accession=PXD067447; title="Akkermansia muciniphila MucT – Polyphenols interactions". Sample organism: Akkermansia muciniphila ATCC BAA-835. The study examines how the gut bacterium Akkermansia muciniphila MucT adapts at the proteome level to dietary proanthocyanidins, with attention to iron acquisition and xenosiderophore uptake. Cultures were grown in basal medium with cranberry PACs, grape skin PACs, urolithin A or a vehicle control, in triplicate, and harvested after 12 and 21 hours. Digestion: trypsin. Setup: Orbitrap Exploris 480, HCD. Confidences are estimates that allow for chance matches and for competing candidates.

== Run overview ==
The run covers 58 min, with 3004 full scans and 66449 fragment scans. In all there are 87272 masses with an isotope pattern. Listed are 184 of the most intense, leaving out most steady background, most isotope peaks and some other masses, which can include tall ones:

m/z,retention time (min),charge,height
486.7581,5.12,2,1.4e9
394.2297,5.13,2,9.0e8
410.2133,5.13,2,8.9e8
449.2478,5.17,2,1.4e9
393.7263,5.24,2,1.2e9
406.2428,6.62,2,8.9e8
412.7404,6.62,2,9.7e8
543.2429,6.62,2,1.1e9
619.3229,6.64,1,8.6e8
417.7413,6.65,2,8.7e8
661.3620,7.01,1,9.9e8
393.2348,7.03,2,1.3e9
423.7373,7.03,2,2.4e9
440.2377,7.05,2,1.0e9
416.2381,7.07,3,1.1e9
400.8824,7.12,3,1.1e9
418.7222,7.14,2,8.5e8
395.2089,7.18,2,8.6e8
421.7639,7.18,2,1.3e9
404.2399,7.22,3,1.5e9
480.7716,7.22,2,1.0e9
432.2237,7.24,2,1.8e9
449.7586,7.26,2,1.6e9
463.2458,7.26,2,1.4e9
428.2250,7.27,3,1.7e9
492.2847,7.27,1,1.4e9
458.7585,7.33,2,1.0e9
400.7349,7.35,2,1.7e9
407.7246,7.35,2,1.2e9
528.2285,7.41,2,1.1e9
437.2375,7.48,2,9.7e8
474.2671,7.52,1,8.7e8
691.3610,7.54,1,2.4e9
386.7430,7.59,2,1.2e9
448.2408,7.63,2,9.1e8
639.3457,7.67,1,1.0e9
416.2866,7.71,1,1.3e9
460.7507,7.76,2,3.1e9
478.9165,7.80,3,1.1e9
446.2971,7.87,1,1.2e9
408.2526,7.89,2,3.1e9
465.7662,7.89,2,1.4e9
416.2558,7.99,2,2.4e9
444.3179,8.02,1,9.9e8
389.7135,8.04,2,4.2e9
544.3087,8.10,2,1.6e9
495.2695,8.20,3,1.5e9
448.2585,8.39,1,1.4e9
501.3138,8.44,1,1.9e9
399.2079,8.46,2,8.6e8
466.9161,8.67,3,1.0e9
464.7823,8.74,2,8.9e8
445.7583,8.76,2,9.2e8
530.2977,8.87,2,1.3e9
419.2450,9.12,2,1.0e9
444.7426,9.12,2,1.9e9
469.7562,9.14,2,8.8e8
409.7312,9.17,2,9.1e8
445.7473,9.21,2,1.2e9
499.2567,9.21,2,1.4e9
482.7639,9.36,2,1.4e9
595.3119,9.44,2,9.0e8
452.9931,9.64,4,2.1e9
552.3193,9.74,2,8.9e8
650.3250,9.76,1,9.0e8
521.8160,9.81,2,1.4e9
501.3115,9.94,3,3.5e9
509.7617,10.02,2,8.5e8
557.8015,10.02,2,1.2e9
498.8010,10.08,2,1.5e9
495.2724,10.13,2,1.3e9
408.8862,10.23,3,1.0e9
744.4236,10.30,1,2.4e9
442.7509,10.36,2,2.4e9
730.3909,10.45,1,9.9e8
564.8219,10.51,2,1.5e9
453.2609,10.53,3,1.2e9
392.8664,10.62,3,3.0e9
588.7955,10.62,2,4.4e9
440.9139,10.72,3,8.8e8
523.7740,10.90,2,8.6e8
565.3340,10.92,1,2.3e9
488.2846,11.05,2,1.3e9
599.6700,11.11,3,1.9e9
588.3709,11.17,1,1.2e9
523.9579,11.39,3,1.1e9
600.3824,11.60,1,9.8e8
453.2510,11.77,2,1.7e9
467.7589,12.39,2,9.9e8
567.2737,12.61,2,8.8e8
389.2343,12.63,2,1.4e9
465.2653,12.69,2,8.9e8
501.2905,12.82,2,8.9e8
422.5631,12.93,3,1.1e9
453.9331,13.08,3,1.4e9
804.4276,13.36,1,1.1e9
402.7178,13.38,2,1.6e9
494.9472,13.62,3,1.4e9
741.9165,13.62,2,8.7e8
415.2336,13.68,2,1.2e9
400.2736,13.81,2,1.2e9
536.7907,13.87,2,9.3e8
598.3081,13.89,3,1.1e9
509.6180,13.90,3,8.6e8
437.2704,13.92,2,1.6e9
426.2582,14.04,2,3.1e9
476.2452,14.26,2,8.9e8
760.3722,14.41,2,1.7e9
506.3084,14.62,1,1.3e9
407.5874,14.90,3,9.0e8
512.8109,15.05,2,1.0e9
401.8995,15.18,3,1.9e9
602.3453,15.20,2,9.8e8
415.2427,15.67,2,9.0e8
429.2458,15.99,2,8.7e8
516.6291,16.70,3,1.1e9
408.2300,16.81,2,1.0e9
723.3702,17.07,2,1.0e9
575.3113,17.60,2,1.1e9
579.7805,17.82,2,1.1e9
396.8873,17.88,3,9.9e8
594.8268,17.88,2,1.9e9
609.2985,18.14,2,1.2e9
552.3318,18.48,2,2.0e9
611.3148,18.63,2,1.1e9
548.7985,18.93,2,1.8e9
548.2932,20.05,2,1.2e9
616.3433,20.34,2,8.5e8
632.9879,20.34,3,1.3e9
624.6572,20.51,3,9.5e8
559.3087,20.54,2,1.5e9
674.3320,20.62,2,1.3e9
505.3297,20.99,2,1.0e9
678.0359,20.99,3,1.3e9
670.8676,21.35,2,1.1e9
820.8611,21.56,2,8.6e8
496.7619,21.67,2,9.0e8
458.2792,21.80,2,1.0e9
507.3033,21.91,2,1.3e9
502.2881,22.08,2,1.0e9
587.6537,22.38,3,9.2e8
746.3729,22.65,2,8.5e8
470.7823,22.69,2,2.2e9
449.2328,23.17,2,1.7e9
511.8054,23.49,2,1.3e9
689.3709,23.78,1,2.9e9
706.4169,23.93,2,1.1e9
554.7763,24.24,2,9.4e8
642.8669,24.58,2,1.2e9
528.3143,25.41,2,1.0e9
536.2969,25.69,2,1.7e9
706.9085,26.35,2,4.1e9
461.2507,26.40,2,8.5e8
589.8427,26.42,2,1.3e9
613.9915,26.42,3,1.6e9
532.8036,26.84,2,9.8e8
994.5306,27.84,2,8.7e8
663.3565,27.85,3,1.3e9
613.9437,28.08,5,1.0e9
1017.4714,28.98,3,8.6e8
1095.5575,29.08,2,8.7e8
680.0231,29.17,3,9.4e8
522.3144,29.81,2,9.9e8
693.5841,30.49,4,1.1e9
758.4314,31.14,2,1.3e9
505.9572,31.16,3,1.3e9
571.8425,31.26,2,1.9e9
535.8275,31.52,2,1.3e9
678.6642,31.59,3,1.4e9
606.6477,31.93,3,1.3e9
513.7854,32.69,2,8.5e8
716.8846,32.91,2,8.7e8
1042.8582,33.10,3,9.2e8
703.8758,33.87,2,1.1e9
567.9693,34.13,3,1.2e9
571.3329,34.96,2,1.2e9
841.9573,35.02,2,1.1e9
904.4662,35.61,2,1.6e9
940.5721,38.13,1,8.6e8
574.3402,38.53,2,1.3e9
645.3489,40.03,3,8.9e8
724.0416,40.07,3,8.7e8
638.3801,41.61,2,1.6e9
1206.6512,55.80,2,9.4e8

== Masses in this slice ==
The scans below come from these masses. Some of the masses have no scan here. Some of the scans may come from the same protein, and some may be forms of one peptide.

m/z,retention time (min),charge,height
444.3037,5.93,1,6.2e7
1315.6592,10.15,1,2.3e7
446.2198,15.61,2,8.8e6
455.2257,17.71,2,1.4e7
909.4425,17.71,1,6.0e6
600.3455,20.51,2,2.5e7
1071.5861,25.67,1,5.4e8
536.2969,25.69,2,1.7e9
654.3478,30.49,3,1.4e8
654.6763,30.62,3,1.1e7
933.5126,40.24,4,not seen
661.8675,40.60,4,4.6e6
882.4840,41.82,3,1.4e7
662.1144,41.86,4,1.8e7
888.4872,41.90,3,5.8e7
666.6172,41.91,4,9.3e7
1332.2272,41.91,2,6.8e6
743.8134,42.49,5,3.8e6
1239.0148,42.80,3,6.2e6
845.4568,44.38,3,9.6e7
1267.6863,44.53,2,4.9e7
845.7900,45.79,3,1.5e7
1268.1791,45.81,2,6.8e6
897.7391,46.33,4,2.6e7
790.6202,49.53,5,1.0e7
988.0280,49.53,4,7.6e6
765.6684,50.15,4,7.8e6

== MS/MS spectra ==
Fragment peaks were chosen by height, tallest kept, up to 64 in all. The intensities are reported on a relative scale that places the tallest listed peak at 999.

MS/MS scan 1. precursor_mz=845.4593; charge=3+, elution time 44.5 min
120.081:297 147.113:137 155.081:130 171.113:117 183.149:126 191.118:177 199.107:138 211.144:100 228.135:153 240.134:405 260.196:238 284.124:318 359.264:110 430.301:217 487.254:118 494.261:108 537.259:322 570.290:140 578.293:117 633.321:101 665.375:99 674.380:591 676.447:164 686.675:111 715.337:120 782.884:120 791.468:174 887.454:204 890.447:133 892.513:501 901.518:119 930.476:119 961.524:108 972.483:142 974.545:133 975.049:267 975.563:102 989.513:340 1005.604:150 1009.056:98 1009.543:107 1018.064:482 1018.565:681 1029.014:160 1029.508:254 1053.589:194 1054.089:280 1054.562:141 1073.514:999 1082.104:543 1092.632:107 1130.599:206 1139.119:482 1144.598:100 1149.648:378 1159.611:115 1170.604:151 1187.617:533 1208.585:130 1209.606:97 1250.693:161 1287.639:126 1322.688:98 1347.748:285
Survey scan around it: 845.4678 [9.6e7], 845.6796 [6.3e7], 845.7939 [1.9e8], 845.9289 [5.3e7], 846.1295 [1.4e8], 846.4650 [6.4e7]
Ions assigned: 147.113 (y1), 260.196 (y2), 359.264 (y3), 430.301 (y4), 676.447 (y6), 791.468 (y7), 892.513 (y8), 1005.604 (y9), 1092.632 (y10), 1149.648 (y11), 1250.693 (y12), 1347.748 (y13), 674.380 (y13^2+), 974.545 (y18^2+), 1018.064 (y19^2+), 1053.589 (y20^2+), 1082.104 (y21^2+), 1139.119 (y22^2+), 890.447 (b9), 989.513 (b10), 1187.617 (b12), 665.375 (y13-18^2+), 1009.056 (y19-18^2+), 1009.543 (y19-17^2+), 1130.599 (y22-17^2+), 240.134 (b3-18), 972.483 (b10-17), 1170.604 (b12-17), 961.524 (a10), 171.113 (internal VA), 199.107 (internal PT), 228.135 (internal LN), 120.081 (F immonium), 975.049 (y18^2+ isotope), 1018.565 (y19^2+ isotope), 1054.089 (y20^2+ isotope)
Top candidate: GSLNGASFRVPTPTGSLTDFVAVLK
Match confidence: very high, 99%
Other candidates: none
Source protein: Glyceraldehyde-3-phosphate dehydrogenase (Amuc_1417, B2UKW7)

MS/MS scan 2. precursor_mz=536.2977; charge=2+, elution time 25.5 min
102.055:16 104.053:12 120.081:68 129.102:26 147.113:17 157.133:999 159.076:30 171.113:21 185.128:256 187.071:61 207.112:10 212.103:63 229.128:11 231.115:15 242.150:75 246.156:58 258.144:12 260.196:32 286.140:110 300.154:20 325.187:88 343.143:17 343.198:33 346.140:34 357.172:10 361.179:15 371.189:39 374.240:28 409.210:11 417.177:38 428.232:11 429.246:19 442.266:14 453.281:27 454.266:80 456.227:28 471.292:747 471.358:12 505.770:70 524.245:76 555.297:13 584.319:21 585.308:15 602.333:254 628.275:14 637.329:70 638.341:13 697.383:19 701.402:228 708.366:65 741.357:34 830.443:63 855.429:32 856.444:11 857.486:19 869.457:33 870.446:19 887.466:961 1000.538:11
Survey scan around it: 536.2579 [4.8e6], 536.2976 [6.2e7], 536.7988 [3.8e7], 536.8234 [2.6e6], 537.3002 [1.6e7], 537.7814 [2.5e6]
Ions assigned: 147.113 (y1), 260.196 (y2), 374.240 (y3), 471.292 (y4), 602.333 (y5), 701.402 (y6), 830.443 (y7), 887.466 (y8), 185.128 (b2), 242.150 (b3), 371.189 (b4), 129.102 (y1-18), 453.281 (y4-18), 454.266 (y4-17), 585.308 (y5-17), 869.457 (y8-18), 870.446 (y8-17), 157.133 (a2), 343.198 (a4), 159.076 (internal GE-28), 171.113 (internal IG), 187.071 (internal GE), 212.103 (internal PN), 231.115 (internal VM), 286.140 (internal GEV), 300.154 (internal IGE), 325.187 (internal PNL), 343.143 (internal MPN), 417.177 (internal GEVM), 456.227 (internal MPNL), 102.055 (E immonium), 104.053 (M immonium)
Top candidate: AIGEVMPNLK
Match confidence: very high, 99%
Other candidates: none
Source protein: Glyceraldehyde-3-phosphate dehydrogenase (Amuc_1417, B2UKW7)
Probably mixed in: ESFAIYDAR, charge 2, m/z 536.26; its peaks: 246.156 (y2), 524.245 (y4), 637.329 (y5), 708.366 (y6), 855.429 (y7)

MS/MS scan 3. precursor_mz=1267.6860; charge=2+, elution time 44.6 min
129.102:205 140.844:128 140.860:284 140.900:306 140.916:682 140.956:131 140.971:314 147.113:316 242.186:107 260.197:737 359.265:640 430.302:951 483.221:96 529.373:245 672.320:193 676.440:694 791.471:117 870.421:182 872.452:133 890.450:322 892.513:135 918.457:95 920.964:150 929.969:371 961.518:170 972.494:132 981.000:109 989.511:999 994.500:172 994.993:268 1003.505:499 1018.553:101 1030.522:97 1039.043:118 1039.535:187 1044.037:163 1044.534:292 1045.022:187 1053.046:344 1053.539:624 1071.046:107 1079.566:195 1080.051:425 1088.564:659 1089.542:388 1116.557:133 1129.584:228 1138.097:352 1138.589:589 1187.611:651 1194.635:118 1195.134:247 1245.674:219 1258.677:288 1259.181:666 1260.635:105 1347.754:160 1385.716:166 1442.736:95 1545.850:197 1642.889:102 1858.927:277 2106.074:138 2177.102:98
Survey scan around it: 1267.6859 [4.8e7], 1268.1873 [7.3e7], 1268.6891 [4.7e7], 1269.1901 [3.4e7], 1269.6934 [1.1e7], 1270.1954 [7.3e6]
The same neutral mass as scan 1, in a different charge state and at about the same time. Shared peaks include that scan's y1, y2, y3, y4, y6, y7, y8 and y13.
Ions assigned: 147.113 (y1), 260.197 (y2), 359.265 (y3), 430.302 (y4), 529.373 (y5), 676.440 (y6), 791.471 (y7), 892.513 (y8), 1347.754 (y13), 1545.850 (y15), 890.450 (b9), 989.511 (b10), 1187.611 (b12), 1385.716 (b14), 1442.736 (b15), 872.452 (b18^2+), 1858.927 (b19), 929.969 (b19^2+), 1003.505 (b20^2+), 1053.046 (b21^2+), 1088.564 (b22^2+), 1138.097 (b23^2+), 1194.635 (b24^2+), 129.102 (y1-18), 242.186 (y2-18), 483.221 (b6-17), 972.494 (b10-17), 920.964 (b19-18^2+), 994.500 (b20-18^2+), 994.993 (b20-17^2+), 1044.037 (b21-18^2+), 1044.534 (b21-17^2+), 1080.051 (b22-17^2+), 1129.584 (b23-17^2+), 961.518 (a10), 1258.677 (prec-18^2+), 1259.181 (prec-17^2+), 1053.539 (b21^2+ isotope), 1195.134 (b24^2+ isotope)
Top candidate: GSLNGASFRVPTPTGSLTDFVAVLK
Match confidence: very high, 99%
Other candidates: none
Source protein: Glyceraldehyde-3-phosphate dehydrogenase (Amuc_1417, B2UKW7)

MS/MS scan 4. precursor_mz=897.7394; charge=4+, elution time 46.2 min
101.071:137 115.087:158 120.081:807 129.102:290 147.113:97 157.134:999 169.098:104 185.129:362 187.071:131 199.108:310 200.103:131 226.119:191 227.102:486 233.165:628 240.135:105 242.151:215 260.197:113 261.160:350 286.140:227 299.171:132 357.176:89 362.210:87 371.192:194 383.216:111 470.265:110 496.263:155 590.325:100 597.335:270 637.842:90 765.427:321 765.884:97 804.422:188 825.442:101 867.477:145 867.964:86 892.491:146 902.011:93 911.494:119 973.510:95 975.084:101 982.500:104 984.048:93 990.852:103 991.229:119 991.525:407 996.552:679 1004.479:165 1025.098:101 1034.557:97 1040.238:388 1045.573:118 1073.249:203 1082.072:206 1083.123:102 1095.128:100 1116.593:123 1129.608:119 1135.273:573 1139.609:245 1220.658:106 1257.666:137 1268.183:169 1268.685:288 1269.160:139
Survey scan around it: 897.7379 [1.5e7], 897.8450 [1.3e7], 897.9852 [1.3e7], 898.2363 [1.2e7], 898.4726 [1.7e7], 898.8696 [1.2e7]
Ions assigned: 147.113 (y1), 260.197 (y2), 1139.609 (y22^2+), 1268.183 (y25^2+), 996.552 (y29^3+), 1040.238 (y30^3+), 1073.249 (y31^3+), 1135.273 (y33^3+), 185.129 (b2), 242.151 (b3), 371.192 (b4), 470.265 (b5), 129.102 (y1-18), 892.491 (y17-17^2+), 157.134 (a2), 286.140 (internal GEV), 357.176 (internal LN[Deamidated]GA), 597.335 (internal PNLKGS), 120.081 (F immonium), 1268.685 (y25^2+ isotope)
Top candidate: AIGEVMPNLKGSLN[Deamidated]GASFRVPTPTGSLTDFVAVLK
Match confidence: low, 40%
Other candidates: none
Source protein: Glyceraldehyde-3-phosphate dehydrogenase (Amuc_1417, B2UKW7), if the peptide is right

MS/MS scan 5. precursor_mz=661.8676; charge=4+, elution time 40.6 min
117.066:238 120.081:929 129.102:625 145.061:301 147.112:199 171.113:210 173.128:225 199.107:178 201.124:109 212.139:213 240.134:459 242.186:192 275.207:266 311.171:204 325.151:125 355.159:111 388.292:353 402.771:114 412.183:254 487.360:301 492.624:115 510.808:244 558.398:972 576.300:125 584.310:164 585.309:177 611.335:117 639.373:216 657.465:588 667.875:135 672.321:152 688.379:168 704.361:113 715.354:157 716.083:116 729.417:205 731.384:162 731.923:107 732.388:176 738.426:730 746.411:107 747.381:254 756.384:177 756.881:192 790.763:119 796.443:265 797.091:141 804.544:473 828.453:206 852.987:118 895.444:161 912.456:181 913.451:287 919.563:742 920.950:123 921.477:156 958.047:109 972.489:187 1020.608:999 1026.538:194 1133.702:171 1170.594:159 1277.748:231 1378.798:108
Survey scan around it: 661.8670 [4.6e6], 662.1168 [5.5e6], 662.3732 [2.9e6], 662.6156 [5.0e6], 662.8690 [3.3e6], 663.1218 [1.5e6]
Ions assigned: no ion series assigned
Top candidate: none found

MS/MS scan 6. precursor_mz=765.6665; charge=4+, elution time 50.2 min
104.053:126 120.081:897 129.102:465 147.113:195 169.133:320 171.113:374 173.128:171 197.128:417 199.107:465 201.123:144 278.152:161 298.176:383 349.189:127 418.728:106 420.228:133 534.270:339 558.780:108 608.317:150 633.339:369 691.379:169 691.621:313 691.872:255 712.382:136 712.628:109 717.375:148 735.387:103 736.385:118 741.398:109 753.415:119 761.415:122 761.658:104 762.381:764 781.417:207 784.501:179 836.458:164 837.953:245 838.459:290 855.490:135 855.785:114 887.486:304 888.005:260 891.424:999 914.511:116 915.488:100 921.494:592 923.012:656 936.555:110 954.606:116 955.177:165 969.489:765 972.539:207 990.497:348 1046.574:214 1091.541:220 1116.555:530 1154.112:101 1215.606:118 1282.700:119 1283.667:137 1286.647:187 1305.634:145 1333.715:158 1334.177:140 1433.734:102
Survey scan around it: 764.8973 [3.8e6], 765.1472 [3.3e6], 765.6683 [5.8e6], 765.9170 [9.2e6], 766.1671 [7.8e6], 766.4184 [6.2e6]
Ions assigned: 147.113 (y1), 278.152 (y2), 349.189 (y3), 420.228 (y4), 534.270 (y5), 633.339 (y6), 762.381 (y7), 891.424 (y8), 990.497 (y9), 1091.541 (y10), 1305.634 (y12), 1433.734 (y13), 717.375 (y13^2+), 781.417 (y14^2+), 837.953 (y15^2+), 887.486 (y16^2+), 923.012 (y17^2+), 972.539 (y18^2+), 1154.112 (y21^2+), 836.458 (y23^3+), 1282.700 (y24^2+), 921.494 (y26^3+), 955.177 (y27^3+), 197.128 (b2), 298.176 (b3), 753.415 (b8), 969.489 (b10), 1116.555 (b11), 1286.647 (b13), 129.102 (y1-18), 169.133 (a2), 761.415 (prec-17^4+), 171.113 (internal VA), 173.128 (internal SL-28), 199.107 (internal PT), 201.123 (internal SL), 104.053 (M immonium), 120.081 (F immonium), 838.459 (y15^2+ isotope)
Top candidate: VPTPTGSLTDFVAVLKKDVTVEEVNAAMK
Match confidence: very high, 98%
Other candidates: none
Source protein: Glyceraldehyde-3-phosphate dehydrogenase (Amuc_1417, B2UKW7)

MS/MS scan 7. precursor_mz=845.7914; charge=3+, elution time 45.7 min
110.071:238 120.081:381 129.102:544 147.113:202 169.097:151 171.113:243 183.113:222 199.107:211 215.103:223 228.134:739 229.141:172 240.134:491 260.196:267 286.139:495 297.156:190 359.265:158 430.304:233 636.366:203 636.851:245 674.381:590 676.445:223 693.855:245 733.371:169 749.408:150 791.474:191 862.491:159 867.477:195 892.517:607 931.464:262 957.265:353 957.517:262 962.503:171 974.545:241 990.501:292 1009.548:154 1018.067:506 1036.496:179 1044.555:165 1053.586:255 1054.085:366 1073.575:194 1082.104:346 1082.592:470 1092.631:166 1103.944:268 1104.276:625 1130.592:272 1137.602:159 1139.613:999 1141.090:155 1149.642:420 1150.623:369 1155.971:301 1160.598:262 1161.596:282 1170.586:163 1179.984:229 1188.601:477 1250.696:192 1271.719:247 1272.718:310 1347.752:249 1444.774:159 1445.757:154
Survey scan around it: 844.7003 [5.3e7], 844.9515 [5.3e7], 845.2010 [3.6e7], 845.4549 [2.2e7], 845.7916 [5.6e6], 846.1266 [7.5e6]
Against scan 3, the neutral mass is about 0.99 Da heavier. Shared peaks include that scan's y1, y2, y3, y4, y6, y7, y8 and y13. Moved by the same mass: that scan's b10 to 990.501, b12 to 1188.601.
Ions assigned: 147.113 (y1), 260.196 (y2), 359.265 (y3), 430.304 (y4), 676.445 (y6), 791.474 (y7), 892.517 (y8), 1092.631 (y10), 1149.642 (y11), 1250.696 (y12), 1347.752 (y13), 674.381 (y13^2+), 974.545 (y18^2+), 1018.067 (y19^2+), 1053.586 (y20^2+), 1082.104 (y21^2+), 1139.613 (y22^2+), 990.501 (b10), 1188.601 (b12), 693.855 (b14^2+), 129.102 (y1-18), 1009.548 (y19-17^2+), 1073.575 (y21-17^2+), 1130.592 (y22-18^2+), 240.134 (b3-18), 1170.586 (b12-18), 962.503 (a10), 171.113 (internal VA), 199.107 (internal PT), 286.139 (internal LN[Deamidated]G), 120.081 (F immonium), 1054.085 (y20^2+ isotope)
Top candidate: GSLN[Deamidated]GASFRVPTPTGSLTDFVAVLK
Match confidence: high, 85%
Other candidates: none
Source protein: Glyceraldehyde-3-phosphate dehydrogenase (Amuc_1417, B2UKW7)

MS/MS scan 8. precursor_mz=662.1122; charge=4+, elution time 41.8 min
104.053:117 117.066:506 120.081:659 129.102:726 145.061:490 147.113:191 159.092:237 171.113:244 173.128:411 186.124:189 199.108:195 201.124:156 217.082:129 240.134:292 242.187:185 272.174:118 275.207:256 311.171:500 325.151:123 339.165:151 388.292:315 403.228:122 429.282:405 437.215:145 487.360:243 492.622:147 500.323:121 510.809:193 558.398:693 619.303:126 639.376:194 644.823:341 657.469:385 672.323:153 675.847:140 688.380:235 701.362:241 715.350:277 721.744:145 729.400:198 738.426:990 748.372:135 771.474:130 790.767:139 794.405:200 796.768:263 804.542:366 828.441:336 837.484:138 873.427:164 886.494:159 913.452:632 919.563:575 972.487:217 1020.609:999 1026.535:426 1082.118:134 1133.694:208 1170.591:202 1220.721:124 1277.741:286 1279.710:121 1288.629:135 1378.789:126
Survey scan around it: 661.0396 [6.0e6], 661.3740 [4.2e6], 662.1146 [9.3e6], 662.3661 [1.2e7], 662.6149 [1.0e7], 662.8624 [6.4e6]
Ions assigned: 147.113 (y1), 275.207 (y2), 388.292 (y3), 487.360 (y4), 558.398 (y5), 657.469 (y6), 804.542 (y7), 919.563 (y8), 1020.609 (y9), 510.809 (y9^2+), 1133.694 (y10), 1220.721 (y11), 1277.741 (y12), 639.376 (y12^2+), 1378.789 (y13), 738.426 (y14^2+), 492.622 (y14^3+), 837.484 (y16^2+), 1082.118 (y20^2+), 721.744 (y20^3+), 796.768 (y23^3+), 145.061 (b2), 873.427 (b9), 437.215 (b9^2+), 972.487 (b10), 1170.591 (b12), 129.102 (y1-18), 240.134 (b3-18), 675.847 (b14-18^2+), 748.372 (b16-17^2+), 117.066 (a2), 171.113 (internal VA), 173.128 (internal SL-28), 199.108 (internal PT), 201.124 (internal SL), 217.082 (internal TD), 242.187 (internal LK), 339.165 (internal LN[Ammonia-loss]GA), 120.081 (F immonium)
Top candidate: GSLN[Ammonia-loss]GASFRVPTPTGSLTDFVAVLKK
Match confidence: moderate, 70%
Other candidates: none
Source protein: Glyceraldehyde-3-phosphate dehydrogenase (Amuc_1417, B2UKW7), if the peptide is right

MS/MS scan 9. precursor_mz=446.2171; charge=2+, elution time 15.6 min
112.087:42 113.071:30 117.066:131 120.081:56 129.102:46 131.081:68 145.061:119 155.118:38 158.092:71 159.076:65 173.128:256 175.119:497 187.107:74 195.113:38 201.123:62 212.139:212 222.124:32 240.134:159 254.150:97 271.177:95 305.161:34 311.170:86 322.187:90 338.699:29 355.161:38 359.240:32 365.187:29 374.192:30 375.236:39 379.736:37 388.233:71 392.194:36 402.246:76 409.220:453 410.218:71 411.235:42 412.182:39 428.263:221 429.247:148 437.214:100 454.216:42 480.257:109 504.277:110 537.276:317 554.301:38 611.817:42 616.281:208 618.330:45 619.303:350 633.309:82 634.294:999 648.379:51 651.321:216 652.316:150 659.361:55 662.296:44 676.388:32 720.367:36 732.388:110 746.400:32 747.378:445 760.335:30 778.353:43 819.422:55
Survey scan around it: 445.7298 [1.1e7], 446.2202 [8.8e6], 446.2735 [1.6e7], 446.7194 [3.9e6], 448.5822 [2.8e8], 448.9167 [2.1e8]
Ions assigned: 175.119 (y1), 322.187 (y2), 409.220 (y3), 480.257 (y4), 537.276 (y5), 634.294 (y6), 747.378 (y7), 374.192 (y7^2+), 145.061 (b2), 355.161 (b4), 412.182 (b5), 158.092 (y1-17), 305.161 (y2-17), 392.194 (y3-17), 616.281 (y6-18), 365.187 (y7-18^2+), 240.134 (b3-18), 117.066 (a2), 437.214 (prec-18^2+), 131.081 (internal AS-28), 159.076 (internal AS), 173.128 (internal SL-28), 201.123 (internal SL), 112.087 (R-17 immonium), 120.081 (F immonium)
Top candidate: GSLN[Ammonia-loss]GASFR
Match confidence: moderate, 75%
Other candidates: none
Source protein: Glyceraldehyde-3-phosphate dehydrogenase (Amuc_1417, B2UKW7), if the peptide is right

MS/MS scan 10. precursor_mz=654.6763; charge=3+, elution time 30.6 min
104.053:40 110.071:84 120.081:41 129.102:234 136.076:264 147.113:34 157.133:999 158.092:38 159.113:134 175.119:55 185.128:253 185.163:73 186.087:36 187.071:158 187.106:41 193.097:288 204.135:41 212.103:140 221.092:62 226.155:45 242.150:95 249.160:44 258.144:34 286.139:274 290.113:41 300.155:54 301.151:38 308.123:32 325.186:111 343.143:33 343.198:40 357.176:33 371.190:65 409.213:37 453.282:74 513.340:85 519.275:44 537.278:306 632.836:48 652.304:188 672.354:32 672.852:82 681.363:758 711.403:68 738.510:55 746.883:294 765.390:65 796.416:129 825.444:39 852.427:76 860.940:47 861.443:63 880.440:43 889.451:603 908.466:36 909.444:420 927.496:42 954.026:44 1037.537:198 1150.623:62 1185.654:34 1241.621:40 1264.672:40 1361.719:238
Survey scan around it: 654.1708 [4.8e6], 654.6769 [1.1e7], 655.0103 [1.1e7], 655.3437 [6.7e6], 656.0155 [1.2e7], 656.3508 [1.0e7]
Compared with scan 2, this peptide measures about 890.43 Da heavier. Recurring here: scan 2's b2, b3 and b4. Shifted by that mass: that scan's y1 to 1037.537 (y10 here), y2 to 1150.623 (y11 here), y3 to 1264.672 (y12 here), y4 to 1361.719 (y13 here).
Ions assigned: 175.119 (y1), 537.278 (y5), 652.304 (y6), 765.390 (y7), 852.427 (y8), 909.444 (y9), 1037.537 (y10), 519.275 (y10^2+), 1150.623 (y11), 1264.672 (y12), 632.836 (y12^2+), 1361.719 (y13), 681.363 (y13^2+), 746.883 (y14^2+), 796.416 (y15^2+), 860.940 (y16^2+), 889.451 (y17^2+), 185.128 (b2), 242.150 (b3), 371.190 (b4), 158.092 (y1-17), 672.354 (y13-18^2+), 672.852 (y13-17^2+), 880.440 (y17-18^2+), 157.133 (a2), 343.198 (a4), 187.071 (internal GE), 212.103 (internal PN), 258.144 (internal GSL), 286.139 (internal GEV), 300.155 (internal IGE), 325.186 (internal PNL), 343.143 (internal MPN), 357.176 (internal LN[Deamidated]GA), 453.282 (internal PNLK), 104.053 (M immonium), 120.081 (F immonium), 861.443 (y16^2+ isotope)
Top candidate: AIGEVMPNLKGSLN[Deamidated]GASFR
Match confidence: very high, 99%
Other candidates: none
Source protein: Glyceraldehyde-3-phosphate dehydrogenase (Amuc_1417, B2UKW7)

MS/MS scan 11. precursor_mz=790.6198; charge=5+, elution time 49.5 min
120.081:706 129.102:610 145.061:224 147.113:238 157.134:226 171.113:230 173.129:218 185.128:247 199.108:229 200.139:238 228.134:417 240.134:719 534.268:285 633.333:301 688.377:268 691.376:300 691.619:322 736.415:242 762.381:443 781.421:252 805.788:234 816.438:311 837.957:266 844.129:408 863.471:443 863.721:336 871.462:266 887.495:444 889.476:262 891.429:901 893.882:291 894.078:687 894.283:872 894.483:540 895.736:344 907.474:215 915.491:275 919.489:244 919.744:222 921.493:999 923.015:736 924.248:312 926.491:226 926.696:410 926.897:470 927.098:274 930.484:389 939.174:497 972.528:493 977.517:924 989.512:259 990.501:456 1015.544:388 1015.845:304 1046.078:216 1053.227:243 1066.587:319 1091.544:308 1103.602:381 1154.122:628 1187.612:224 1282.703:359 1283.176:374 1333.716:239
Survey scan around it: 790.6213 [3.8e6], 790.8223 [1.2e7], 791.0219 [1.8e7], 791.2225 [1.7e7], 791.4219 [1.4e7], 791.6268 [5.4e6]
Against scan 6, this peptide measures about 889.43 Da heavier. Recurring here: that scan's y14^2+, y15^2+, y16^2+, y17^2+, y18^2+, y21^2+, y24^2+ and y26^3+. Moved by the same mass: that scan's b3 to 1187.612 (b12 here).
Ions assigned: 147.113 (y1), 534.268 (y5), 633.333 (y6), 762.381 (y7), 891.429 (y8), 990.501 (y9), 1091.544 (y10), 781.421 (y14^2+), 837.957 (y15^2+), 887.495 (y16^2+), 923.015 (y17^2+), 972.528 (y18^2+), 1046.078 (y19^2+), 1103.602 (y20^2+), 1154.122 (y21^2+), 1282.703 (y24^2+), 921.493 (y26^3+), 145.061 (b2), 989.512 (b10), 1187.612 (b12), 129.102 (y1-18), 240.134 (b3-18), 120.081 (F immonium)
Top candidate: GSLNGASFRVPTPTGSLTDFVAVLKKDVTVEEVNAAMK
Match confidence: very high, 99%
Other candidates: none
Source protein: Glyceraldehyde-3-phosphate dehydrogenase (Amuc_1417, B2UKW7)

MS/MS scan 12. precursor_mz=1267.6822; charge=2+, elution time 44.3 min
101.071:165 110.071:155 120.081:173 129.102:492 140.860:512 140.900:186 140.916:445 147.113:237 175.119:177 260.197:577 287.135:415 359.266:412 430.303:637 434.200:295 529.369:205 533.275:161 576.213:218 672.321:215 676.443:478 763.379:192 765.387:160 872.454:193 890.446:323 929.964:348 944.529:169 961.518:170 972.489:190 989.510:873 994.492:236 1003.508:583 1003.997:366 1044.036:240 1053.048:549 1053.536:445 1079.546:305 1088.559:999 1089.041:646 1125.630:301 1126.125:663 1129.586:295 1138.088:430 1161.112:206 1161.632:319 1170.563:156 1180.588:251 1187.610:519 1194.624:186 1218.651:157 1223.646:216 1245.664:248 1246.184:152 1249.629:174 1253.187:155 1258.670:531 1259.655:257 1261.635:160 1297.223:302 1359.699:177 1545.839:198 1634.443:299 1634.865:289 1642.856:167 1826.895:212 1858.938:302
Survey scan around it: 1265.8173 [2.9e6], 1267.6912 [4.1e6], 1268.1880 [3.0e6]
The same neutral mass as scan 1, at another charge and at about the same time. Shared peaks include that scan's b9, b10, b12, y1, y2, y3, y4 and y6.
Ions assigned: 147.113 (y1), 260.197 (y2), 359.266 (y3), 430.303 (y4), 529.369 (y5), 676.443 (y6), 1545.839 (y15), 890.446 (b9), 989.510 (b10), 1187.610 (b12), 765.387 (b16^2+), 1642.856 (b17), 872.454 (b18^2+), 1858.938 (b19), 929.964 (b19^2+), 1003.508 (b20^2+), 1053.048 (b21^2+), 1088.559 (b22^2+), 1138.088 (b23^2+), 1194.624 (b24^2+), 129.102 (y1-18), 972.489 (b10-17), 994.492 (b20-18^2+), 1044.036 (b21-18^2+), 1079.546 (b22-18^2+), 1129.586 (b23-17^2+), 961.518 (a10), 1258.670 (prec-18^2+), 120.081 (F immonium)
Top candidate: GSLNGASFRVPTPTGSLTDFVAVLK
Match confidence: very high, 99%
Other candidates: none
Source protein: Glyceraldehyde-3-phosphate dehydrogenase (Amuc_1417, B2UKW7)

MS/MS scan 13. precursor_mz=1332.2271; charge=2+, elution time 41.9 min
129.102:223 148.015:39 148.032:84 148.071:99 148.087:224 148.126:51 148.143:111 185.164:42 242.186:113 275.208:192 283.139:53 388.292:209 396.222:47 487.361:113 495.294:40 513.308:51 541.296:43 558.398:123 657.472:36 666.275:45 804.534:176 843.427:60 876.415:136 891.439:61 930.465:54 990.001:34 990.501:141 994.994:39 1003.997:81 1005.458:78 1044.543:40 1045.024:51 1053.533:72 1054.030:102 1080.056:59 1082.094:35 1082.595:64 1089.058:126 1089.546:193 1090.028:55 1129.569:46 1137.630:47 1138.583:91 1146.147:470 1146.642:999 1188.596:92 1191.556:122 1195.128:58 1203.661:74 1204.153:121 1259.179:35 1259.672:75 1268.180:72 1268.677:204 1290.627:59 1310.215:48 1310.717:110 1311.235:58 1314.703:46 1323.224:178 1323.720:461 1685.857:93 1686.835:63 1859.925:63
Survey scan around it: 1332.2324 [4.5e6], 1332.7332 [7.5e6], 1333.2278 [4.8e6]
Relative to scan 7, the neutral mass is about 128.09 Da heavier. Recurring here: that scan's b10 and b12. Shifted by that mass: scan 7's y1 to 275.208 (y2 here), y2 to 388.292 (y3 here), y3 to 487.361 (y4 here), y4 to 558.398 (y5 here), y6 to 804.534 (y7 here).
Ions assigned: 275.208 (y2), 388.292 (y3), 487.361 (y4), 558.398 (y5), 657.472 (y6), 804.534 (y7), 1146.147 (y22^2+), 1203.661 (y23^2+), 891.439 (b9), 990.501 (b10), 1188.596 (b12), 1859.925 (b19), 930.465 (b19^2+), 1003.997 (b20^2+), 1053.533 (b21^2+), 1089.058 (b22^2+), 1138.583 (b23^2+), 1195.128 (b24^2+), 1259.179 (b25^2+), 129.102 (y1-18), 1137.630 (y22-17^2+), 994.994 (b20-18^2+), 1045.024 (b21-17^2+), 1080.056 (b22-18^2+), 1129.569 (b23-18^2+), 1323.224 (prec-18^2+), 1323.720 (prec-17^2+), 242.186 (internal LK), 1054.030 (b21^2+ isotope), 1146.642 (y22^2+ isotope), 1204.153 (y23^2+ isotope), 1259.672 (b25^2+ isotope)
Top candidate: GSLN[Deamidated]GASFRVPTPTGSLTDFVAVLKK
Match confidence: high, 95%
Other candidates: none
Source protein: Glyceraldehyde-3-phosphate dehydrogenase (Amuc_1417, B2UKW7)

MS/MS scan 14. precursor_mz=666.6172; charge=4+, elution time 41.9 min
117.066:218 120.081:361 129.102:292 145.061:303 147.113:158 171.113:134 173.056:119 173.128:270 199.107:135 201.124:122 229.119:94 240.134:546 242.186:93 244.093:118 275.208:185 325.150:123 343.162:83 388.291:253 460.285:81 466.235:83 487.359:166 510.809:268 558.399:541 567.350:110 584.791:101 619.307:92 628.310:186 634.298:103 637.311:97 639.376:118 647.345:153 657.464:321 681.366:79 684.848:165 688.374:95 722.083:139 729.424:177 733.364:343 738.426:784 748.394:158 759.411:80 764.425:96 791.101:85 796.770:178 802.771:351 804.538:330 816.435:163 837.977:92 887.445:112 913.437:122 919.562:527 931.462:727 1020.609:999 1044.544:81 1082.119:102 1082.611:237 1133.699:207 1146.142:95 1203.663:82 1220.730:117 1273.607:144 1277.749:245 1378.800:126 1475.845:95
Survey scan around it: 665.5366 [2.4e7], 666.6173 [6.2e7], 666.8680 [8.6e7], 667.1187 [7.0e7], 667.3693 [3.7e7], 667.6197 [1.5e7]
The same neutral mass as scan 13, in a different charge state and at about the same time. The peaks in common include that scan's y2, y3, y4, y5, y6, y7, y22^2+ and y23^2+.
Ions assigned: 147.113 (y1), 275.208 (y2), 388.291 (y3), 487.359 (y4), 558.399 (y5), 657.464 (y6), 804.538 (y7), 919.562 (y8), 460.285 (y8^2+), 1020.609 (y9), 510.809 (y9^2+), 1133.699 (y10), 567.350 (y10^2+), 1220.730 (y11), 1277.749 (y12), 639.376 (y12^2+), 1378.800 (y13), 1475.845 (y14), 738.426 (y14^2+), 1082.119 (y20^2+), 1146.142 (y22^2+), 764.425 (y22^3+), 1203.663 (y23^2+), 802.771 (y23^3+), 145.061 (b2), 129.102 (y1-18), 729.424 (y14-18^2+), 240.134 (b3-18), 684.848 (b14-18^2+), 117.066 (a2), 171.113 (internal VA), 173.056 (internal N[Deamidated]G), 173.128 (internal SL-28), 199.107 (internal PT), 201.124 (internal SL), 229.119 (internal LN[Deamidated]), 242.186 (internal LK), 244.093 (internal N[Deamidated]GA), 343.162 (internal PTGS), 120.081 (F immonium)
Top candidate: GSLN[Deamidated]GASFRVPTPTGSLTDFVAVLKK
Match confidence: high, 90%
Other candidates: none
Source protein: Glyceraldehyde-3-phosphate dehydrogenase (Amuc_1417, B2UKW7)

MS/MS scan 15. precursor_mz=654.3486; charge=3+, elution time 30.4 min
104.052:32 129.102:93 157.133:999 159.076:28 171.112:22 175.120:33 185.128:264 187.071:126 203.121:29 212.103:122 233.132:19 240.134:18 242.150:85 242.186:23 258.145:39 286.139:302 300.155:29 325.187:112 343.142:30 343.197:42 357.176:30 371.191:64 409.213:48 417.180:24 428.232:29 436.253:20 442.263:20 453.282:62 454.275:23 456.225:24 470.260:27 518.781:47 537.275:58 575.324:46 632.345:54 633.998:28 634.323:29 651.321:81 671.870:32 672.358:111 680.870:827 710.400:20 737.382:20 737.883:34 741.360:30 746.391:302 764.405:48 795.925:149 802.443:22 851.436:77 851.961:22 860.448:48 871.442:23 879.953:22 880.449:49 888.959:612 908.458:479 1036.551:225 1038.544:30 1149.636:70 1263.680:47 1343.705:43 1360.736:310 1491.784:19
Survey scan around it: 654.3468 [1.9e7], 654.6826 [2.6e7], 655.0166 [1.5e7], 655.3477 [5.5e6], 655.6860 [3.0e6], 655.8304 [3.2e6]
Against scan 10, the neutral mass is about 0.98 Da lighter. Recurring here: scan 10's b2, b3, b4, y1 and y5. Shifted by that mass: scan 10's y6 to 651.321, y7 to 764.405, y8 to 851.436, y9 to 908.458, y10 to 1036.551.
Ions assigned: 175.120 (y1), 537.275 (y5), 651.321 (y6), 764.405 (y7), 851.436 (y8), 908.458 (y9), 1036.551 (y10), 518.781 (y10^2+), 1149.636 (y11), 575.324 (y11^2+), 1263.680 (y12), 632.345 (y12^2+), 1360.736 (y13), 680.870 (y13^2+), 1491.784 (y14), 746.391 (y14^2+), 795.925 (y15^2+), 860.448 (y16^2+), 888.959 (y17^2+), 185.128 (b2), 242.150 (b3), 371.191 (b4), 470.260 (b5), 1343.705 (y13-17), 671.870 (y13-18^2+), 672.358 (y13-17^2+), 737.382 (y14-18^2+), 737.883 (y14-17^2+), 879.953 (y17-18^2+), 880.449 (y17-17^2+), 157.133 (a2), 343.197 (a4), 442.263 (a5), 159.076 (internal AS), 171.112 (internal IG), 187.071 (internal GE), 212.103 (internal PN), 240.134 (internal GSL-18), 242.186 (internal LK), 258.145 (internal GSL), 286.139 (internal GEV), 300.155 (internal IGE), 325.187 (internal PNL), 343.142 (internal MPN), 417.180 (internal GEVM), 453.282 (internal PNLK), 456.225 (internal MPNL), 104.052 (M immonium)
Top candidate: AIGEVMPNLKGSLNGASFR
Match confidence: very high, 99%
Other candidates: none
Source protein: Glyceraldehyde-3-phosphate dehydrogenase (Amuc_1417, B2UKW7)

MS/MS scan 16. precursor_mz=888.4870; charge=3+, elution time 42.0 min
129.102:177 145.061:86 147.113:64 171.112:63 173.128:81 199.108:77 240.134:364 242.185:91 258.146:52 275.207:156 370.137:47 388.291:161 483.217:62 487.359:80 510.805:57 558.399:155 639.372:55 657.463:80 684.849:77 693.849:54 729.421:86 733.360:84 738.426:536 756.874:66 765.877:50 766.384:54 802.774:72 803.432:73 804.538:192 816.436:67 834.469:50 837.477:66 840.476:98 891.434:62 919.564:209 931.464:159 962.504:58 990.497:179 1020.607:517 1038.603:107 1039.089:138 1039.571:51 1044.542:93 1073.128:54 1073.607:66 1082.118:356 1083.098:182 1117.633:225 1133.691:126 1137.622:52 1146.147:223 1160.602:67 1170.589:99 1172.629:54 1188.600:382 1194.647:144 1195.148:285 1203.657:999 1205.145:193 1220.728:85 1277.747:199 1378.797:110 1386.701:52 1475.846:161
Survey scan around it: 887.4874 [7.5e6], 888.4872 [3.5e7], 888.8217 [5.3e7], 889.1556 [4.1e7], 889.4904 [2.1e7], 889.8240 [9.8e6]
Same neutral mass as scan 13, in a different charge state and at about the same time. Recurring here: that scan's y2, y3, y4, y5, y6, y7, y22^2+ and y23^2+.
Ions assigned: 147.113 (y1), 275.207 (y2), 388.291 (y3), 487.359 (y4), 558.399 (y5), 657.463 (y6), 804.538 (y7), 919.564 (y8), 1020.607 (y9), 510.805 (y9^2+), 1133.691 (y10), 1220.728 (y11), 1277.747 (y12), 639.372 (y12^2+), 1378.797 (y13), 1475.846 (y14), 738.426 (y14^2+), 837.477 (y16^2+), 1038.603 (y19^2+), 1082.118 (y20^2+), 1117.633 (y21^2+), 1146.147 (y22^2+), 1203.657 (y23^2+), 802.774 (y23^3+), 145.061 (b2), 258.146 (b3), 891.434 (b9), 990.497 (b10), 1188.600 (b12), 1386.701 (b14), 693.849 (b14^2+), 765.877 (b16^2+), 129.102 (y1-18), 729.421 (y14-18^2+), 1073.607 (y20-17^2+), 1137.622 (y22-17^2+), 1194.647 (y23-18^2+), 1195.148 (y23-17^2+), 240.134 (b3-18), 483.217 (b6-18), 1170.589 (b12-18), 684.849 (b14-18^2+), 756.874 (b16-18^2+), 962.504 (a10), 1160.602 (a12), 171.112 (internal VA), 199.108 (internal PT), 242.185 (internal LK), 766.384 (b16^2+ isotope)
Top candidate: GSLN[Deamidated]GASFRVPTPTGSLTDFVAVLKK
Match confidence: very high, 99%
Other candidates: none
Source protein: Glyceraldehyde-3-phosphate dehydrogenase (Amuc_1417, B2UKW7)

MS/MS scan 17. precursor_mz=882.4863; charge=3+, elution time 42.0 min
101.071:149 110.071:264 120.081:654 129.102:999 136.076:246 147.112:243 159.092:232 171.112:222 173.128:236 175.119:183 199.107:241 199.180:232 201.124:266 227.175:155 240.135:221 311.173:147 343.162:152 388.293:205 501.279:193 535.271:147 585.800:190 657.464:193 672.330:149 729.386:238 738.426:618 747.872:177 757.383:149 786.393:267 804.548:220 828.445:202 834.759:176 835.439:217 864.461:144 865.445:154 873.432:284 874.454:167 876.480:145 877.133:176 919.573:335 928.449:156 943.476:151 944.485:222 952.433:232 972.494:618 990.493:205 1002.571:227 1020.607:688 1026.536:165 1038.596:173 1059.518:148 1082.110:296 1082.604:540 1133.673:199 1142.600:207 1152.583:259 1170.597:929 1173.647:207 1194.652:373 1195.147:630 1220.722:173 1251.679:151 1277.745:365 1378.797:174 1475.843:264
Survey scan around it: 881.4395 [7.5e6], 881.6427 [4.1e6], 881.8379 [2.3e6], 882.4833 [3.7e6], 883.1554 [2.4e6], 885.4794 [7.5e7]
Relative to scan 16, this peptide measures about 18.00 Da lighter. The peaks in common include scan 16's y9, y11, y12, y13, y14, y14^2+, y19^2+ and y20^2+. Moved by the same mass, divided by the ion's charge: that scan's b9 to 873.432, b10 to 972.494, b12 to 1170.597, y23^2+ to 1194.652.
Ions assigned: 147.112 (y1), 388.293 (y3), 657.464 (y6), 919.573 (y8), 1020.607 (y9), 1220.722 (y11), 1277.745 (y12), 1378.797 (y13), 1475.843 (y14), 738.426 (y14^2+), 1038.596 (y19^2+), 1082.110 (y20^2+), 1194.652 (y23^2+), 873.432 (b9), 972.494 (b10), 535.271 (b11^2+), 1170.597 (b12), 585.800 (b12^2+), 129.102 (y1-18), 240.135 (b3-18), 1152.583 (b12-18), 747.872 (b16-18^2+), 1142.600 (a12), 876.480 (prec-18^3+), 171.112 (internal VA), 173.128 (internal SL-28), 199.107 (internal PT), 201.124 (internal SL), 343.162 (internal PTGS), 120.081 (F immonium), 1082.604 (y20^2+ isotope), 1195.147 (y23^2+ isotope)
Top candidate: GSLN[Ammonia-loss]GASFRVPTPTGSLTDFVAVLKK
Match confidence: moderate, 70%
Other candidates: none
Source protein: Glyceraldehyde-3-phosphate dehydrogenase (Amuc_1417, B2UKW7), if the peptide is right

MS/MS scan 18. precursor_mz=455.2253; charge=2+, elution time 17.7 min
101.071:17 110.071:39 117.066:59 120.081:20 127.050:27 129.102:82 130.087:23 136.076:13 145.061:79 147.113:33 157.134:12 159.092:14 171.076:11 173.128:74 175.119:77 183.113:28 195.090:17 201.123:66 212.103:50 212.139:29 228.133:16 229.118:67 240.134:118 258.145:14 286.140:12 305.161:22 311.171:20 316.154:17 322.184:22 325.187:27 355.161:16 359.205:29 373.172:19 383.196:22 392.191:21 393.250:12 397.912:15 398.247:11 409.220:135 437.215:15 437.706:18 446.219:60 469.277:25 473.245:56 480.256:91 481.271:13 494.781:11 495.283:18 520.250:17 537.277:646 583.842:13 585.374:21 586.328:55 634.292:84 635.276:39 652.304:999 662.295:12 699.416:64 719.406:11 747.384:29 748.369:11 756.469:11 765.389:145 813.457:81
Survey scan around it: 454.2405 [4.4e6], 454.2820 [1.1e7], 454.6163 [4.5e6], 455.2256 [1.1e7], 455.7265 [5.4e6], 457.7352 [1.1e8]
Compared with scan 10, the neutral mass is about 1052.57 Da lighter. Shared peaks include that scan's y1, y5, y6 and y7.
Ions assigned: 175.119 (y1), 322.184 (y2), 409.220 (y3), 480.256 (y4), 537.277 (y5), 652.304 (y6), 765.389 (y7), 383.196 (y7^2+), 145.061 (b2), 258.145 (b3), 373.172 (b4), 305.161 (y2-17), 392.191 (y3-17), 520.250 (y5-17), 634.292 (y6-18), 635.276 (y6-17), 747.384 (y7-18), 127.050 (b2-18), 240.134 (b3-18), 355.161 (b4-18), 117.066 (a2), 446.219 (prec-18^2+), 173.128 (internal SL-28), 183.113 (internal SL-18), 201.123 (internal SL), 229.118 (internal LN[Deamidated]), 286.140 (internal LN[Deamidated]G), 120.081 (F immonium)
Top candidate: GSLN[Deamidated]GASFR
Match confidence: very high, 99%
Other candidates: none
Source protein: Glyceraldehyde-3-phosphate dehydrogenase (Amuc_1417, B2UKW7)

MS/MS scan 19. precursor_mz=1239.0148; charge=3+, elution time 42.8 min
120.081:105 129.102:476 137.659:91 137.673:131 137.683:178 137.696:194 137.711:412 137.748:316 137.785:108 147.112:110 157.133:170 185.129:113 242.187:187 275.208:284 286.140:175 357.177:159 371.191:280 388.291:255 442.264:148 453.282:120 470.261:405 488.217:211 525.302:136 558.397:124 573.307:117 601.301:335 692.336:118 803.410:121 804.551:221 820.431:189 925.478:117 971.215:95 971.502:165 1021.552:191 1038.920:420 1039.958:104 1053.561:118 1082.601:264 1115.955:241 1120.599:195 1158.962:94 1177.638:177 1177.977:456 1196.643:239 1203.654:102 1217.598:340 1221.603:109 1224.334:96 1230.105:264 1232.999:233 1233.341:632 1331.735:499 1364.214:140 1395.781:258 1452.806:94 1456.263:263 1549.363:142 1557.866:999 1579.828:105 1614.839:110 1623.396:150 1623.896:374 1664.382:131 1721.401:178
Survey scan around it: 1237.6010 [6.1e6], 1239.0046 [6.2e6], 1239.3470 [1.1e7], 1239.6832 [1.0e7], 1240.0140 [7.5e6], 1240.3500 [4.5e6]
Against scan 15, this peptide measures about 1754.00 Da heavier. Shared peaks include scan 15's b2, b4 and b5. Moved by the same mass, divided by the ion's charge: scan 15's y10^2+ to 1395.781 (y27^2+ here), y13^2+ to 1557.866 (y30^2+ here), y14^2+ to 1623.396 (y31^2+ here).
Ions assigned: 147.112 (y1), 275.208 (y2), 388.291 (y3), 558.397 (y5), 1331.735 (y26^2+), 1395.781 (y27^2+), 1557.866 (y30^2+), 1623.396 (y31^2+), 1177.638 (y34^3+), 185.129 (b2), 371.191 (b4), 470.261 (b5), 601.301 (b6), 925.478 (b9), 1053.561 (b10), 820.431 (b17^2+), 1021.552 (b20^2+), 1120.599 (b22^2+), 1456.263 (b29^2+), 1614.839 (b32^2+), 1664.382 (b33^2+), 129.102 (y1-18), 1549.363 (y30-17^2+), 157.133 (a2), 442.264 (a5), 573.307 (a6), 1232.999 (prec-18^3+), 1233.341 (prec-17^3+), 242.187 (internal LK), 286.140 (internal GEV), 357.177 (internal TPTG), 453.282 (internal PNLK), 120.081 (F immonium), 1177.977 (y34^3+ isotope), 1623.896 (y31^2+ isotope)
Top candidate: AIGEVMPNLKGSLNGASFRVPTPTGSLTDFVAVLKK
Match confidence: high, 90%
Other candidates: none
Source protein: Glyceraldehyde-3-phosphate dehydrogenase (Amuc_1417, B2UKW7)

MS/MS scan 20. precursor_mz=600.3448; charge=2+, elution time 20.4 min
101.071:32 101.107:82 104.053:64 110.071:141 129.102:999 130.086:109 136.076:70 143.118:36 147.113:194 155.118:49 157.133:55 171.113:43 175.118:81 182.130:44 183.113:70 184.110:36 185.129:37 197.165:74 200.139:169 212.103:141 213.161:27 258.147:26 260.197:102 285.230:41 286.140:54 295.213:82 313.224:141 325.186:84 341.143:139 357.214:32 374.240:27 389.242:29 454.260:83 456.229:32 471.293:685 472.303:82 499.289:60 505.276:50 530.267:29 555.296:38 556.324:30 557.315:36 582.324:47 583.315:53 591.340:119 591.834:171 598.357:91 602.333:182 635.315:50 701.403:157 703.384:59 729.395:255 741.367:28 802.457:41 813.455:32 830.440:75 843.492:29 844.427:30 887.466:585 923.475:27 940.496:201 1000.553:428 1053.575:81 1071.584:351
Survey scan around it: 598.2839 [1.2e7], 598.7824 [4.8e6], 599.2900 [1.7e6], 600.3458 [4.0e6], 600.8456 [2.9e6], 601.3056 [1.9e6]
Against scan 2, the neutral mass is about 128.09 Da heavier. The peaks in common include scan 2's y1, y2, y3, y4, y5, y6, y7 and y8. Shifted by that mass: that scan's b2 to 313.224 (b3 here), b4 to 499.289 (b5 here).
Ions assigned: 147.113 (y1), 260.197 (y2), 374.240 (y3), 471.293 (y4), 602.333 (y5), 701.403 (y6), 830.440 (y7), 887.466 (y8), 1000.553 (y9), 1071.584 (y10), 200.139 (b2), 313.224 (b3), 499.289 (b5), 598.357 (b6), 729.395 (b7), 940.496 (b9), 1053.575 (b10), 129.102 (y1-18), 130.086 (y1-17), 357.214 (y3-17), 182.130 (b2-18), 183.113 (b2-17), 295.213 (b3-18), 923.475 (b9-17), 101.107 (a1), 285.230 (a3), 591.340 (prec-18^2+), 591.834 (prec-17^2+), 143.118 (internal IG-28), 157.133 (internal AI-28), 171.113 (internal IG), 184.110 (internal PN-28), 185.129 (internal AI), 212.103 (internal PN), 286.140 (internal GEV), 325.186 (internal PNL), 456.229 (internal MPNL), 104.053 (M immonium)
Top candidate: KAIGEVMPNLK
Match confidence: very high, 99%
Other candidates: none
Source protein: Glyceraldehyde-3-phosphate dehydrogenase (Amuc_1417, B2UKW7)

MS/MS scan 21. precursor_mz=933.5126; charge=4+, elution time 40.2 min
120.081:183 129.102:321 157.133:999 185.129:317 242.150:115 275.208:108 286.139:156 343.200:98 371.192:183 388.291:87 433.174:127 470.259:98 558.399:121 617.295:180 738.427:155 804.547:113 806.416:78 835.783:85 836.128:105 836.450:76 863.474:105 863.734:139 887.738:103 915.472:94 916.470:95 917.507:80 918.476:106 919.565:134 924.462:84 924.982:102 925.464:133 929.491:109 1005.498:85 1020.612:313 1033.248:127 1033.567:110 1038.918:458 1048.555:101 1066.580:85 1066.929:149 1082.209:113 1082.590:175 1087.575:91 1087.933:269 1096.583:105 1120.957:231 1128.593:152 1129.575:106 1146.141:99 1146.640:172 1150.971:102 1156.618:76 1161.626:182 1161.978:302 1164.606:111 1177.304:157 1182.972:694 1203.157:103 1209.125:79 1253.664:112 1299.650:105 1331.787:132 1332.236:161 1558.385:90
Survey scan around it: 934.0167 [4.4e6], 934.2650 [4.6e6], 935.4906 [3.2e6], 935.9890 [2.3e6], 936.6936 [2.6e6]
Against scan 19, this peptide measures about 16.00 Da heavier. Shared peaks include scan 19's b2, b4, b5, y2, y3 and y5. Shifted by that mass, divided by the ion's charge: that scan's b6 to 617.295, b22^2+ to 1128.593, y34^3+ to 1182.972.
Ions assigned: 275.208 (y2), 388.291 (y3), 558.399 (y5), 804.547 (y7), 919.565 (y8), 1020.612 (y9), 738.427 (y14^2+), 1146.141 (y22^2+), 1203.157 (y23^2+), 1038.918 (y30^3+), 1087.933 (y31^3+), 1120.957 (y32^3+), 1182.972 (y34^3+), 185.129 (b2), 242.150 (b3), 371.192 (b4), 470.259 (b5), 617.295 (b6), 1128.593 (b22^2+), 129.102 (y1-18), 924.462 (b9-17), 157.133 (a2), 343.200 (a4), 917.507 (prec-64^4+), 286.139 (internal GEV), 433.174 (internal GEVM[Oxidation]), 120.081 (F immonium), 1146.640 (y22^2+ isotope)
Top candidate: AIGEVM[Oxidation]PNLKGSLNGASFRVPTPTGSLTDFVAVLKK
Match confidence: high, 90%
Other candidates: none
Source protein: Glyceraldehyde-3-phosphate dehydrogenase (Amuc_1417, B2UKW7)

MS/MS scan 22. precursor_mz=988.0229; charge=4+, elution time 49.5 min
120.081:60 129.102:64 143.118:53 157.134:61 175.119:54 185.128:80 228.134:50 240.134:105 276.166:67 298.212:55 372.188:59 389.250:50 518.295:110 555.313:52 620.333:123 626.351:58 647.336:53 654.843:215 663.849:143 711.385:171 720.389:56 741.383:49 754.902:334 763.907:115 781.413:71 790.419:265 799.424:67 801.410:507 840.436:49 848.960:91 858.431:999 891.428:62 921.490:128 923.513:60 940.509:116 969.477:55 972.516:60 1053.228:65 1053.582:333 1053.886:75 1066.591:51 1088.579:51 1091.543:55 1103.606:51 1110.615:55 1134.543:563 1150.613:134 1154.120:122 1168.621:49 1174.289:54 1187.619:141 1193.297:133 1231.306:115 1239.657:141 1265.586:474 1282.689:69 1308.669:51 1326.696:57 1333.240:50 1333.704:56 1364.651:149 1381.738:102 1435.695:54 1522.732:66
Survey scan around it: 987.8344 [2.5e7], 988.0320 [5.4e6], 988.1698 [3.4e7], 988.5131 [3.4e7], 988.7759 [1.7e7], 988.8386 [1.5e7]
The same neutral mass as scan 11, at another charge and at about the same time. The peaks in common include that scan's b12, y8, y10, y14^2+, y20^2+, y21^2+, y24^2+ and y26^3+.
Ions assigned: 891.428 (y8), 1091.543 (y10), 781.413 (y14^2+), 1103.606 (y20^2+), 1154.120 (y21^2+), 1282.689 (y24^2+), 1381.738 (y26^2+), 921.490 (y26^3+), 1150.613 (y32^3+), 1174.289 (y33^3+), 1193.297 (y34^3+), 1231.306 (y35^3+), 372.188 (b4), 1187.619 (b12), 129.102 (y1-18), 240.134 (b3-18), 120.081 (F immonium)
Top candidate: GSLNGASFRVPTPTGSLTDFVAVLKKDVTVEEVNAAMK
Match confidence: high, 90%
Other candidates: none
Source protein: Glyceraldehyde-3-phosphate dehydrogenase (Amuc_1417, B2UKW7)
Probably mixed in: ALIEQADKALGESLSAVMFEGPGEELTR, charge 3, m/z 987.84; its peaks: 175.119 (y1), 185.128 (b2), 276.166 (y2), 298.212 (b3), 389.250 (y3), 518.295 (y4), 555.313 (b5), 626.351 (b6), 647.336 (y5), 741.383 (b7), 801.410 (y7), 858.431 (y8), 940.509 (b9), 1110.615 (b11), 1134.543 (y10), 1239.657 (b12), 1265.586 (y11), 1326.696 (b13), 1364.651 (y12), 1435.695 (y13), 1522.732 (y14)

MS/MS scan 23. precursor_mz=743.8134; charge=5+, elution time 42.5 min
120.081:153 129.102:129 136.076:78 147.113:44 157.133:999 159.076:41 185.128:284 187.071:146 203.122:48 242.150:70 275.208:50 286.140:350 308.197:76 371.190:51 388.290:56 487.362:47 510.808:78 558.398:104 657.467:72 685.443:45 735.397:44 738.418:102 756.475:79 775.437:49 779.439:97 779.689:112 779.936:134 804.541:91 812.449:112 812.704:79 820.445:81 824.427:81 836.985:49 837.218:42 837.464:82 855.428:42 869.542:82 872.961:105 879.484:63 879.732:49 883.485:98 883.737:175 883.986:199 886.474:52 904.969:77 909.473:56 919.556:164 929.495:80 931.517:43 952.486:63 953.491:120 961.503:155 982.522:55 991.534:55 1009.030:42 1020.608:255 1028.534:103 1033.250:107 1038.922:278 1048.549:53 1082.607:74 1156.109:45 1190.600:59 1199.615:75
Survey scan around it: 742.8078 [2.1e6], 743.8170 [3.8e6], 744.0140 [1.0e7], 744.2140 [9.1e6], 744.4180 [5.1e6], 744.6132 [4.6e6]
Same neutral mass as scan 19, at another charge and at about the same time. Shared peaks include that scan's b2, b4, y1, y2, y3 and y5.
Ions assigned: 147.113 (y1), 275.208 (y2), 388.290 (y3), 487.362 (y4), 558.398 (y5), 657.467 (y6), 804.541 (y7), 919.556 (y8), 1020.608 (y9), 510.808 (y9^2+), 738.418 (y14^2+), 837.464 (y16^2+), 1038.922 (y30^3+), 1082.607 (y31^3+), 185.128 (b2), 242.150 (b3), 371.190 (b4), 129.102 (y1-18), 779.936 (y15-18^2+), 157.133 (a2), 159.076 (internal AS), 187.071 (internal GE), 286.140 (internal GEV), 120.081 (F immonium)
Top candidate: AIGEVMPNLKGSLNGASFRVPTPTGSLTDFVAVLKK
Match confidence: high, 90%
Other candidates: none
Source protein: Glyceraldehyde-3-phosphate dehydrogenase (Amuc_1417, B2UKW7)

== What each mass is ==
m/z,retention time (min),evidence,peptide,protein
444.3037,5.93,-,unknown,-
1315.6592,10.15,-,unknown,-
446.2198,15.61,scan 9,GSLN[Ammonia-loss]GASFR (uncertain),"Glyceraldehyde-3-phosphate dehydrogenase (B2UKW7), if the peptide is right"
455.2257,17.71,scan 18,GSLN[Deamidated]GASFR,Glyceraldehyde-3-phosphate dehydrogenase (B2UKW7)
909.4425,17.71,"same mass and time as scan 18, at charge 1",GSLN[Deamidated]GASFR,Glyceraldehyde-3-phosphate dehydrogenase (B2UKW7)
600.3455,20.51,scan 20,KAIGEVMPNLK,Glyceraldehyde-3-phosphate dehydrogenase (B2UKW7)
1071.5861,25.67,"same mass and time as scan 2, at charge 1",AIGEVMPNLK,Glyceraldehyde-3-phosphate dehydrogenase (B2UKW7)
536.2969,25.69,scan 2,AIGEVMPNLK,Glyceraldehyde-3-phosphate dehydrogenase (B2UKW7)
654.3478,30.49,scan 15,AIGEVMPNLKGSLNGASFR,Glyceraldehyde-3-phosphate dehydrogenase (B2UKW7)
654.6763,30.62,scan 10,AIGEVMPNLKGSLN[Deamidated]GASFR,Glyceraldehyde-3-phosphate dehydrogenase (B2UKW7)
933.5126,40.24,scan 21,AIGEVM[Oxidation]PNLKGSLNGASFRVPTPTGSLTDFVAVLKK,Glyceraldehyde-3-phosphate dehydrogenase (B2UKW7)
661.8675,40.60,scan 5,unknown,-
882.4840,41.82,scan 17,GSLN[Ammonia-loss]GASFRVPTPTGSLTDFVAVLKK (uncertain),"Glyceraldehyde-3-phosphate dehydrogenase (B2UKW7), if the peptide is right"
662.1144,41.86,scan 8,GSLN[Ammonia-loss]GASFRVPTPTGSLTDFVAVLKK (uncertain),"Glyceraldehyde-3-phosphate dehydrogenase (B2UKW7), if the peptide is right"
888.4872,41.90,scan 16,GSLN[Deamidated]GASFRVPTPTGSLTDFVAVLKK,Glyceraldehyde-3-phosphate dehydrogenase (B2UKW7)
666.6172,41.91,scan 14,GSLN[Deamidated]GASFRVPTPTGSLTDFVAVLKK,Glyceraldehyde-3-phosphate dehydrogenase (B2UKW7)
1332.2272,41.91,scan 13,GSLN[Deamidated]GASFRVPTPTGSLTDFVAVLKK,Glyceraldehyde-3-phosphate dehydrogenase (B2UKW7)
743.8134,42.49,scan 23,AIGEVMPNLKGSLNGASFRVPTPTGSLTDFVAVLKK,Glyceraldehyde-3-phosphate dehydrogenase (B2UKW7)
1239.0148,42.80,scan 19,AIGEVMPNLKGSLNGASFRVPTPTGSLTDFVAVLKK,Glyceraldehyde-3-phosphate dehydrogenase (B2UKW7)
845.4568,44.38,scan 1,GSLNGASFRVPTPTGSLTDFVAVLK,Glyceraldehyde-3-phosphate dehydrogenase (B2UKW7)
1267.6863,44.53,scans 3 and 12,GSLNGASFRVPTPTGSLTDFVAVLK,Glyceraldehyde-3-phosphate dehydrogenase (B2UKW7)
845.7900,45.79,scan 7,GSLN[Deamidated]GASFRVPTPTGSLTDFVAVLK,Glyceraldehyde-3-phosphate dehydrogenase (B2UKW7)
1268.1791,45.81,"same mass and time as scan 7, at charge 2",GSLN[Deamidated]GASFRVPTPTGSLTDFVAVLK,Glyceraldehyde-3-phosphate dehydrogenase (B2UKW7)
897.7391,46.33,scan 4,AIGEVMPNLKGSLN[Deamidated]GASFRVPTPTGSLTDFVAVLK (only a guess),"Glyceraldehyde-3-phosphate dehydrogenase (B2UKW7), if the peptide is right"
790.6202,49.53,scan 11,GSLNGASFRVPTPTGSLTDFVAVLKKDVTVEEVNAAMK,Glyceraldehyde-3-phosphate dehydrogenase (B2UKW7)
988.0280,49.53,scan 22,GSLNGASFRVPTPTGSLTDFVAVLKKDVTVEEVNAAMK,Glyceraldehyde-3-phosphate dehydrogenase (B2UKW7)
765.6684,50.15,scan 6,VPTPTGSLTDFVAVLKKDVTVEEVNAAMK,Glyceraldehyde-3-phosphate dehydrogenase (B2UKW7)

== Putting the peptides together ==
- Scans 1, 2, 3, 6, 7, 10, 11, 12, 13, 14, 15, 16, 18, 19, 20, 21, 22 and 23: 9 peptides of Glyceraldehyde-3-phosphate dehydrogenase (Amuc_1417, B2UKW7). These scans cover residues 213-261 of its 341 residues. Scans 4, 8, 9 and 17 may belong here too.